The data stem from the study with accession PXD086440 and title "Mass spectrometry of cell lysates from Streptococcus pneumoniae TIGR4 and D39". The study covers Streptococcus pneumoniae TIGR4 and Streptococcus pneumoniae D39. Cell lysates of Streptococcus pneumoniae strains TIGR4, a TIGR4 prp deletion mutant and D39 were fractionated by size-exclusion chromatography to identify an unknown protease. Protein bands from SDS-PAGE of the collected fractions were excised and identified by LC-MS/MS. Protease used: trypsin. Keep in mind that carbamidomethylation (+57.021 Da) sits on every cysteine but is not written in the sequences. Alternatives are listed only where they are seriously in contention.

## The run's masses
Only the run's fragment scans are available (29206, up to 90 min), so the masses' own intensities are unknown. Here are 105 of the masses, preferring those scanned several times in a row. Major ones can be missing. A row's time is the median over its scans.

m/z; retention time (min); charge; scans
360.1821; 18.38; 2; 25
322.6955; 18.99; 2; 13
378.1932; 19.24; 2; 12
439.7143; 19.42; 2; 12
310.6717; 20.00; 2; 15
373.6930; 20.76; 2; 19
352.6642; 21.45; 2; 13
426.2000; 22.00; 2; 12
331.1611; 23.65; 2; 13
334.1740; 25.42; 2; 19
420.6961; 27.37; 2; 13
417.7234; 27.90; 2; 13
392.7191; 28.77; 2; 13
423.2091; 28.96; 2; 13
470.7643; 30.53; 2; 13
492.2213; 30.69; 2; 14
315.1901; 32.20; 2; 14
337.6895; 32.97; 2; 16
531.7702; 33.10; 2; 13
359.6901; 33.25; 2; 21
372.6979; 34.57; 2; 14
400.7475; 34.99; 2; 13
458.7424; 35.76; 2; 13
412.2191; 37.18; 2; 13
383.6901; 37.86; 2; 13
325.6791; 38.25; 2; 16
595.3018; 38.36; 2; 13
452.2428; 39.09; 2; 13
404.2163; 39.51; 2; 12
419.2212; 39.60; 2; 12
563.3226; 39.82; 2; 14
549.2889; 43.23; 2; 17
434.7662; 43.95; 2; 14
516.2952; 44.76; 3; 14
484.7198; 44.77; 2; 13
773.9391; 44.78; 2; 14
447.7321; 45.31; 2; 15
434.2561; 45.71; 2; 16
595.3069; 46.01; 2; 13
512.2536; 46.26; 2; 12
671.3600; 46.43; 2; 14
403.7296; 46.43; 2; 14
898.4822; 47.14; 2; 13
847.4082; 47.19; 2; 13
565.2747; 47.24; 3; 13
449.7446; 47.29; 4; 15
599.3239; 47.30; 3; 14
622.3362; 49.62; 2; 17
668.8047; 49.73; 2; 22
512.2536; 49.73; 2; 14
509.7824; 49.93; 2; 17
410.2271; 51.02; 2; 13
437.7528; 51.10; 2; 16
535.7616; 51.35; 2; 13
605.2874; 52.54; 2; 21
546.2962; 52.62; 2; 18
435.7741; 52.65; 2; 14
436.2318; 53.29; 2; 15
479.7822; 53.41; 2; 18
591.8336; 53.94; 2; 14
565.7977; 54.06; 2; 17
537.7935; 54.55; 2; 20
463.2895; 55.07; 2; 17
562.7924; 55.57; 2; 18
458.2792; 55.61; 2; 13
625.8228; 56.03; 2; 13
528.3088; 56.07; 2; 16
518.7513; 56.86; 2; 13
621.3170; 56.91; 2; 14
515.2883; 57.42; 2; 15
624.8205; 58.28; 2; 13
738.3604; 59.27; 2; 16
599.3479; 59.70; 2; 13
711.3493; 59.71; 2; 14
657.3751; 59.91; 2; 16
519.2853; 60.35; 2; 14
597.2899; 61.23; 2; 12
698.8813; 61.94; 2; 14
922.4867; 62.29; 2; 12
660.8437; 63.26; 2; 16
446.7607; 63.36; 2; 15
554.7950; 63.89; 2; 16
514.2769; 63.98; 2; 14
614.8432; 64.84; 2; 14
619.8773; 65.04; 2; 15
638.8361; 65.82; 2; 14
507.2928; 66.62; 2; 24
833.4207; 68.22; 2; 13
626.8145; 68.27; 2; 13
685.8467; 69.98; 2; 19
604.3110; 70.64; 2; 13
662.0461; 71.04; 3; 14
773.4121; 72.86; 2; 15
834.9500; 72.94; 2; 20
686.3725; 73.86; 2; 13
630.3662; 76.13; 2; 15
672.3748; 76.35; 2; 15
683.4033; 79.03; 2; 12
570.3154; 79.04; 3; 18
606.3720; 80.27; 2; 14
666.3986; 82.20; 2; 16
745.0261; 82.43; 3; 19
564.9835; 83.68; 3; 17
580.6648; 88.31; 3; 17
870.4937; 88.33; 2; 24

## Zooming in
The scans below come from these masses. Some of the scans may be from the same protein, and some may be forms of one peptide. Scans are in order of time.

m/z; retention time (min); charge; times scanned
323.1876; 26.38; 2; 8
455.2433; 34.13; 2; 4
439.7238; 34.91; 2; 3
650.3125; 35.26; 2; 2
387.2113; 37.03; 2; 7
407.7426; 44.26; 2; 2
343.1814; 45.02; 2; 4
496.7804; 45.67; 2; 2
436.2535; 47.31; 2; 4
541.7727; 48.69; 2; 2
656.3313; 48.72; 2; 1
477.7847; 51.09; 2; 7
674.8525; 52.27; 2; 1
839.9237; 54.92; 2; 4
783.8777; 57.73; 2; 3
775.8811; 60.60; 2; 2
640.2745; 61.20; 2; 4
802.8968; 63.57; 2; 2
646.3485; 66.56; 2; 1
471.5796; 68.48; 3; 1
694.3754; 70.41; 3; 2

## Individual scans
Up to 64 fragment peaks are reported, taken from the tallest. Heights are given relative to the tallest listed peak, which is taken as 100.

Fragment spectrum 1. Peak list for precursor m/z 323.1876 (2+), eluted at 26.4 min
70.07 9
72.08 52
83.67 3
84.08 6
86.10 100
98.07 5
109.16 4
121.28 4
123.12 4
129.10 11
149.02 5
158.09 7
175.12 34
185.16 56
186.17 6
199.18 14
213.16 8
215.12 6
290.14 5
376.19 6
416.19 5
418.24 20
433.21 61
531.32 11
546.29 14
Best hit: VLGGSGR, near certain
What each peak is: [(72.08, "immonium V"), (86.10, "immonium L/I"), (158.09, "y1-NH3"), (175.12, "y1"), (185.16, "a2"), (213.16, "b2"), (215.12, "y2-NH3"), (376.19, "y4"), (416.19, "y5-NH3"), (433.21, "y5"), (546.29, "y6")]

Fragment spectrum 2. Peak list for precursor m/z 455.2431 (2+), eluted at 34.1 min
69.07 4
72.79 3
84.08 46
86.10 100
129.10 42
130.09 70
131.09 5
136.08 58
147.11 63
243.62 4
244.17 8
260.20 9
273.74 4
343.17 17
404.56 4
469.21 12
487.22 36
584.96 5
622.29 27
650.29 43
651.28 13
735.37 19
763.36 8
Best hit: RADGSYIK, near certain
What each peak is: [(86.10, "immonium L/I"), (129.10, "y1-H2O"), (130.09, "y1-NH3"), (136.08, "immonium Y"), (147.11, "y1"), (260.20, "y2"), (343.17, "b3"), (487.22, "b5"), (622.29, "a6"), (650.29, "b6"), (735.37, "y7-H2O")]

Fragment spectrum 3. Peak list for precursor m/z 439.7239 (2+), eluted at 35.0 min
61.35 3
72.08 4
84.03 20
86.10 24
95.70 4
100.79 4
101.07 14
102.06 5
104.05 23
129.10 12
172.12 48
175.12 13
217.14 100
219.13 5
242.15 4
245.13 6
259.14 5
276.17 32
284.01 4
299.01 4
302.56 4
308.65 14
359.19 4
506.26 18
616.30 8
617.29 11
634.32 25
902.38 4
Best hit: MIQTETR, near certain
What each peak is: [(86.10, "immonium L/I"), (101.07, "immonium Q"), (102.06, "immonium E"), (104.05, "immonium M"), (175.12, "y1"), (217.14, "a2"), (242.15, "IQ internal"), (245.13, "b2"), (259.14, "y2-NH3"), (276.17, "y2"), (308.65, "y5-H2O++"), (506.26, "y4"), (616.30, "y5-H2O"), (617.29, "y5-NH3"), (634.32, "y5")]

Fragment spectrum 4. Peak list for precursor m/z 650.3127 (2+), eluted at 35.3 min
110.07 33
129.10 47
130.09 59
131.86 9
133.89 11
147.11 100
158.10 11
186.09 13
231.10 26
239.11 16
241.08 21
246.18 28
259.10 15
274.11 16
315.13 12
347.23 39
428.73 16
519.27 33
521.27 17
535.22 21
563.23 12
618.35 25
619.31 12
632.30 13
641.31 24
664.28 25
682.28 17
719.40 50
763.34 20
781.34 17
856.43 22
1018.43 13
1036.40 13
Best hit: EEGQHTVGDTVK, near certain
What each peak is: [(110.07, "immonium H"), (129.10, "y1-H2O"), (130.09, "y1-NH3"), (147.11, "y1"), (186.09, "GQ internal"), (231.10, "a2"), (241.08, "b2-H2O"), (246.18, "y2"), (259.10, "b2"), (274.11, "GDT internal"), (315.13, "EGQ internal"), (347.23, "y3"), (428.73, "y8++"), (519.27, "y5"), (521.27, "y10++"), (563.23, "b5-H2O"), (618.35, "y6"), (641.31, "p-H2O++"), (664.28, "b6-H2O"), (682.28, "b6"), (719.40, "y7"), (763.34, "b7-H2O"), (781.34, "b7")]

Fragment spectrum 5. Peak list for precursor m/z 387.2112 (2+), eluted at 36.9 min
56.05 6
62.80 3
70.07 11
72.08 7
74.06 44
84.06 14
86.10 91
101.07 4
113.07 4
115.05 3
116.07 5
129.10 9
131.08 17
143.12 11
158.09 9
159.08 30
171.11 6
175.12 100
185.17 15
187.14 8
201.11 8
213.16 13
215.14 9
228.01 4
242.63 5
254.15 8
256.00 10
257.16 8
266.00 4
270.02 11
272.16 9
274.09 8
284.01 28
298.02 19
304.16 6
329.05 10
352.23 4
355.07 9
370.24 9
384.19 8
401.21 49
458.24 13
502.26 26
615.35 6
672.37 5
Best hit: TGLTPER, near certain
What each peak is: [(70.07, "immonium P"), (74.06, "a1"), (86.10, "immonium L/I"), (131.08, "a2"), (143.12, "GL-CO internal"), (158.09, "y1-NH3"), (159.08, "b2"), (171.11, "GL internal"), (175.12, "y1"), (187.14, "LT-CO internal"), (215.14, "LT internal"), (242.63, "y4-H2O++"), (254.15, "b3-H2O"), (272.16, "b3"), (304.16, "y2"), (384.19, "y3-NH3"), (401.21, "y3"), (502.26, "y4"), (615.35, "y5"), (672.37, "y6")]

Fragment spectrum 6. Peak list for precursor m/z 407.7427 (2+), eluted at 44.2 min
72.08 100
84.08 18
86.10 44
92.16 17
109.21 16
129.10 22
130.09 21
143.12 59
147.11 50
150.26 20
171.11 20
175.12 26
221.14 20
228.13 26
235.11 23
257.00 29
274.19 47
Best hit: VAGIAEVR, very likely
What each peak is: [(72.08, "immonium V"), (86.10, "immonium L/I"), (143.12, "a2"), (171.11, "b2"), (175.12, "y1"), (228.13, "b3"), (274.19, "y2")]

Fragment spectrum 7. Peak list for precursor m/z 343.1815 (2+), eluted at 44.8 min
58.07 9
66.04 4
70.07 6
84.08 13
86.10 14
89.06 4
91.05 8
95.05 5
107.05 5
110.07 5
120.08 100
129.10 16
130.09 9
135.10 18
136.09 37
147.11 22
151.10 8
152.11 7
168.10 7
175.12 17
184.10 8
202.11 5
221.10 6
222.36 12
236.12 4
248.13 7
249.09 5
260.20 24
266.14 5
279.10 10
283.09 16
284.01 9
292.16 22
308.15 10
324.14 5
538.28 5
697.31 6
Best hit: none found

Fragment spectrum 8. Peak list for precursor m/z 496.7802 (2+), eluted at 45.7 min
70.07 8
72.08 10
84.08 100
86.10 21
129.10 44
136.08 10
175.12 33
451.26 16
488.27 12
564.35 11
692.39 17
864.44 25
Best hit: KGDQLYIR, near certain
What each peak is: [(84.08, "immonium K-NH3"), (86.10, "immonium L/I"), (136.08, "immonium Y"), (175.12, "y1"), (451.26, "y3"), (488.27, "p-NH3++"), (564.35, "y4"), (864.44, "y7")]

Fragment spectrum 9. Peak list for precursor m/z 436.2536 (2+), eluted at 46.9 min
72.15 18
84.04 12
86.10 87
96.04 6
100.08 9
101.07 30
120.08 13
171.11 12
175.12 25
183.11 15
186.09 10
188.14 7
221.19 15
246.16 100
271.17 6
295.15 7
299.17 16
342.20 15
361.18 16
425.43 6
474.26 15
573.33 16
Best hit: LGQVLDAR, near certain
What each peak is: [(84.04, "immonium Q-NH3"), (86.10, "immonium L/I"), (101.07, "immonium Q"), (171.11, "b2"), (175.12, "y1"), (186.09, "GQ internal"), (246.16, "y2"), (299.17, "b3"), (342.20, "y6-H2O++"), (361.18, "y3"), (474.26, "y4"), (573.33, "y5")]

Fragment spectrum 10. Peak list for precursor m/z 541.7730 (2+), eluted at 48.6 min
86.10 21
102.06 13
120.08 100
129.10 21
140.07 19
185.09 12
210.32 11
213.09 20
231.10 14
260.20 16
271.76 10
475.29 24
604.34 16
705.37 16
Best hit: ETFTETNLK, near certain
What each peak is: [(86.10, "immonium L/I"), (102.06, "a1"), (120.08, "immonium F"), (129.10, "y1-H2O"), (213.09, "b2-H2O"), (231.10, "b2"), (260.20, "y2"), (475.29, "y4"), (604.34, "y5"), (705.37, "y6")]

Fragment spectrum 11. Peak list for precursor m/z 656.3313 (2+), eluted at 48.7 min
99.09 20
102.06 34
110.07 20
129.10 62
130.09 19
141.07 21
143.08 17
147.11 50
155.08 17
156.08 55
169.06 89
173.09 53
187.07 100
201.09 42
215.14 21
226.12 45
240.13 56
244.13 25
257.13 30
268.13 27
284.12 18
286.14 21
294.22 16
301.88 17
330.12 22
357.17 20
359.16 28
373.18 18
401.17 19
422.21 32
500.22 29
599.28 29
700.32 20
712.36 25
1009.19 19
Best hit: DKDLQLVGGETH, near certain
What each peak is: [(102.06, "immonium E"), (110.07, "immonium H"), (156.08, "y1"), (226.12, "b2-H2O"), (244.13, "b2"), (257.13, "y2"), (359.16, "b3"), (500.22, "y5"), (599.28, "y6"), (712.36, "y7")]

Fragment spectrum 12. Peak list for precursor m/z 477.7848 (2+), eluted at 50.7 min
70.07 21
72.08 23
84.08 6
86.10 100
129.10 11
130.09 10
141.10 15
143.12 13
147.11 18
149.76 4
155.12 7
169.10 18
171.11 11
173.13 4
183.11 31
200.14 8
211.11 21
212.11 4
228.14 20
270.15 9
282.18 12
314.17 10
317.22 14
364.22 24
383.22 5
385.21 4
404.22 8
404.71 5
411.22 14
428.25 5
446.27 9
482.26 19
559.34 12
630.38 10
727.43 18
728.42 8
Best hit: INPALEAVK, near certain
What each peak is: [(70.07, "immonium P"), (72.08, "immonium V"), (84.08, "immonium K-NH3"), (86.10, "immonium L/I"), (129.10, "y1-H2O"), (130.09, "y1-NH3"), (141.10, "PA-CO internal"), (143.12, "AV-CO internal"), (147.11, "y1"), (169.10, "PA internal"), (171.11, "AV internal"), (200.14, "a2"), (211.11, "b2-NH3"), (228.14, "b2"), (282.18, "PAL internal"), (314.17, "ALE internal"), (317.22, "y3"), (364.22, "y7++"), (411.22, "PALE internal"), (428.25, "y4-H2O"), (446.27, "y4"), (482.26, "PALEA internal"), (559.34, "y5"), (630.38, "y6"), (727.43, "y7")]

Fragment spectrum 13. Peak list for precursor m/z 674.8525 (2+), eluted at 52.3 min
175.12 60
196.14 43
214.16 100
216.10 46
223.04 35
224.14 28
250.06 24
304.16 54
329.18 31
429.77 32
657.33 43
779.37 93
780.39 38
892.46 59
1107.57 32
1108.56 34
Best hit: QISQLSGGQFQR, very likely
What each peak is: [(175.12, "y1"), (214.16, "a2"), (216.10, "SQ internal"), (224.14, "b2-H2O"), (329.18, "b3"), (779.37, "y7"), (892.46, "y8")]

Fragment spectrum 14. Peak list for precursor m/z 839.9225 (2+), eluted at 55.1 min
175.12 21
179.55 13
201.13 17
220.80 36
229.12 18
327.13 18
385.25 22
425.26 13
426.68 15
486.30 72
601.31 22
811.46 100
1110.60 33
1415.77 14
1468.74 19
Best hit: IPDNEGNQPIDTPIR, very likely
What each peak is: [(175.12, "y1"), (229.12, "ID internal"), (327.13, "PDN internal"), (385.25, "y3"), (486.30, "y4"), (811.46, "y7"), (1110.60, "y10")]

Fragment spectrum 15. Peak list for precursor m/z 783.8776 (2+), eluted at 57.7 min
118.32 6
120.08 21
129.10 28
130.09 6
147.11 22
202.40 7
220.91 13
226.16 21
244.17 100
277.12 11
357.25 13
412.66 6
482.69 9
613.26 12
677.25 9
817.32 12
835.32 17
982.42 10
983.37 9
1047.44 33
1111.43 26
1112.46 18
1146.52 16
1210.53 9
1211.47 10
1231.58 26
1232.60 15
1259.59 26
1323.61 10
Best hit: RM[Oxidation]EEDGTFEVLPK, near certain
What each peak is: [(120.08, "immonium F"), (129.10, "y1-H2O"), (130.09, "y1-NH3"), (147.11, "y1"), (226.16, "y2-H2O"), (244.17, "y2"), (277.12, "FE internal"), (357.25, "y3"), (482.69, "b8-H2O++"), (613.26, "b5-CH4SO"), (677.25, "b5"), (817.32, "b7-H2O"), (835.32, "b7"), (1047.44, "b9-CH4SO"), (1111.43, "b9"), (1259.59, "b11-CH4SO"), (1323.61, "b11")]

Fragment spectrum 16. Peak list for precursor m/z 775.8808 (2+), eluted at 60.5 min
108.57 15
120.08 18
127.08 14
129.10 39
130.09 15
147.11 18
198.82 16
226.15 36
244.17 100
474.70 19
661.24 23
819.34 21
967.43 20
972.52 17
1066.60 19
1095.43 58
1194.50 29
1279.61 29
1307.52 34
Against scan 15, this peptide measures about 15.99 Da lighter. Recurring here: that scan's y1 and y2. Moved by the same mass: that scan's b7 to 819.34, b9 to 1095.43.
Best hit: RMEEDGTFEVLPK, very likely
What each peak is: [(120.08, "immonium F"), (129.10, "y1-H2O"), (130.09, "y1-NH3"), (147.11, "y1"), (226.15, "y2-H2O"), (244.17, "y2"), (474.70, "b8-H2O++"), (819.34, "b7"), (1095.43, "b9"), (1194.50, "b10")]

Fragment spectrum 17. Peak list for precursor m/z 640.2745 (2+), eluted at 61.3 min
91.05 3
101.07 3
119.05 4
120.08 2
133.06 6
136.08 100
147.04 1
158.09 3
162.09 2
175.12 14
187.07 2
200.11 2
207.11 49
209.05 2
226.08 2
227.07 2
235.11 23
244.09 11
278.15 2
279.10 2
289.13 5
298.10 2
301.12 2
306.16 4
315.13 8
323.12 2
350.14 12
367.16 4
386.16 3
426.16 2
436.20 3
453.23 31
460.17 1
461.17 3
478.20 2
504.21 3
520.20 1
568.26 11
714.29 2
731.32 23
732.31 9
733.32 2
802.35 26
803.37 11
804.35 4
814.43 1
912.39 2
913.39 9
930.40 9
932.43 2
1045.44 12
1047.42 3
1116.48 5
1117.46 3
Best hit: YADQAYDFMR, near certain
What each peak is: [(101.07, "immonium Q"), (120.08, "immonium F"), (136.08, "immonium Y"), (158.09, "y1-NH3"), (175.12, "y1"), (187.07, "AD internal"), (207.11, "a2"), (235.11, "b2"), (244.09, "DQ internal"), (289.13, "y2-NH3"), (306.16, "y2"), (315.13, "ADQ internal"), (350.14, "b3"), (426.16, "YDF internal"), (436.20, "y3-NH3"), (453.23, "y3"), (461.17, "b4-NH3"), (478.20, "b4"), (568.26, "y4"), (714.29, "y5-NH3"), (731.32, "y5"), (802.35, "y6"), (912.39, "y7-H2O"), (913.39, "y7-NH3"), (930.40, "y7"), (1045.44, "y8"), (1116.48, "y9")]

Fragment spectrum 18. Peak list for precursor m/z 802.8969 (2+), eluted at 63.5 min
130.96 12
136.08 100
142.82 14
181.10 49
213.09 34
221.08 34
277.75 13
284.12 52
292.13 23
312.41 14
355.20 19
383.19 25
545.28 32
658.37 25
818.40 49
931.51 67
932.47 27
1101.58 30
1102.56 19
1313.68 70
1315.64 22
Best hit: YQPDAVLCIGQAGGR, very likely
What each peak is: [(136.08, "immonium Y"), (213.09, "PD internal"), (284.12, "PDA internal"), (292.13, "b2"), (383.19, "PDAV internal"), (545.28, "y6"), (658.37, "y7"), (818.40, "y8"), (1101.58, "y11"), (1313.68, "y13")]

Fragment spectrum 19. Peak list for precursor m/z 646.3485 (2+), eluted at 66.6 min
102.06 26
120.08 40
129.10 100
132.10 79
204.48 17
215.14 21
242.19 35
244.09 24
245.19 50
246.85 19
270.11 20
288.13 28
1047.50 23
Best hit: IKQDQFGTELI, very likely
What each peak is: [(102.06, "immonium E"), (120.08, "immonium F"), (132.10, "y1"), (242.19, "b2"), (245.19, "y2"), (1047.50, "b9")]

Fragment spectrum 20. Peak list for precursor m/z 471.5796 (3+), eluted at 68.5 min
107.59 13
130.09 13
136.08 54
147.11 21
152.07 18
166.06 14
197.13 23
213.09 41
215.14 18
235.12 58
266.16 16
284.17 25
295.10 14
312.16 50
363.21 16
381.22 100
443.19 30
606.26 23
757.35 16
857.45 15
Best hit: IPDVMYVVDPHK, very likely
What each peak is: [(130.09, "y1-NH3"), (136.08, "immonium Y"), (147.11, "y1"), (284.17, "y2"), (312.16, "PDV internal"), (363.21, "y3-H2O"), (381.22, "y3"), (606.26, "PDVMY internal"), (857.45, "y7")]

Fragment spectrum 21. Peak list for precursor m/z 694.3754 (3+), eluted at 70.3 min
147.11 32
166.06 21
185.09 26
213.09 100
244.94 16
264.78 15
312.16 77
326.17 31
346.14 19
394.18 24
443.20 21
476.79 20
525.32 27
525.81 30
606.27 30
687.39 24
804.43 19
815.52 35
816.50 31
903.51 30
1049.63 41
Best hit: IPDVMYVVDPHKEQIAVK, very likely
What each peak is: [(147.11, "y1"), (312.16, "PDV internal"), (326.17, "b3"), (346.14, "DVM internal"), (476.79, "y8++"), (525.32, "y9++"), (687.39, "y6"), (1049.63, "y9")]

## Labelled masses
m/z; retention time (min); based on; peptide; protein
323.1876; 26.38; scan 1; VLGGSGR; rplN
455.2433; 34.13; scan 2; RADGSYIK; rplN
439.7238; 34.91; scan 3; MIQTETR; rplN
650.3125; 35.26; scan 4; EEGQHTVGDTVK; S1 motif domain-containing protein (A0A0H2ZLJ5)
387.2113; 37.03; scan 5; TGLTPER; pcp
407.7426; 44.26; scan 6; VAGIAEVR; parC
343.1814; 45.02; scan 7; unknown; -
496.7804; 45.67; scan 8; KGDQLYIR; S1 motif domain-containing protein (A0A0H2ZLJ5)
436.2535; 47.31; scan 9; LGQVLDAR; S1 motif domain-containing protein (A0A0H2ZLJ5)
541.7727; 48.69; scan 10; ETFTETNLK; psaB
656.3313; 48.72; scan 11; DKDLQLVGGETH; pcp
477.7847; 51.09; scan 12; INPALEAVK; pcp
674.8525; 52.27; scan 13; QISQLSGGQFQR; psaB
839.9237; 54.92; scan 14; IPDNEGNQPIDTPIR; pcp
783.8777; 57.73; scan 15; RM[Oxidation]EEDGTFEVLPK; rpsB
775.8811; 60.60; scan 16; RMEEDGTFEVLPK; rpsB
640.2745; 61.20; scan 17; YADQAYDFMR; rpsB
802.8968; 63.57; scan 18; YQPDAVLCIGQAGGR; pcp
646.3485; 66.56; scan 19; IKQDQFGTELI; S1 motif domain-containing protein (A0A0H2ZLJ5)
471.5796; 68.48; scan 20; IPDVMYVVDPHK; rpsB
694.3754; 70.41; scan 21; IPDVMYVVDPHKEQIAVK; rpsB

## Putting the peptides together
- Scans 1, 2 and 3: 3 peptides of Large ribosomal subunit protein uL14 (rplN, Q04MM6). These scans cover residues 1-7, 24-30 and 71-78 of its 122 residues.
- Scans 4, 8, 9 and 19: 4 peptides of S1 motif domain-containing protein (SPD_0836, A0A0H2ZLJ5). These scans cover residues 48-59, 126-133, 204-211 and 287-297 of its 297 residues.
- Scans 5, 11, 12, 14 and 18: 5 peptides of Pyrrolidone-carboxylate peptidase (pcp, Q04L55). These scans cover residues 16-24, 58-79, 89-103 and 203-214 of its 214 residues.
- Scans 10 and 13: 2 peptides of Manganese ABC transporter, ATP-binding protein (psaB, A0A0H2ZNF3). These scans cover residues 130-141 and 218-226 of its 240 residues.
- Scans 15, 16, 17, 20 and 21: 4 peptides of Small ribosomal subunit protein uS2 (rpsB, Q04HW3). These scans cover residues 49-58, 119-131 and 157-174 of its 259 residues.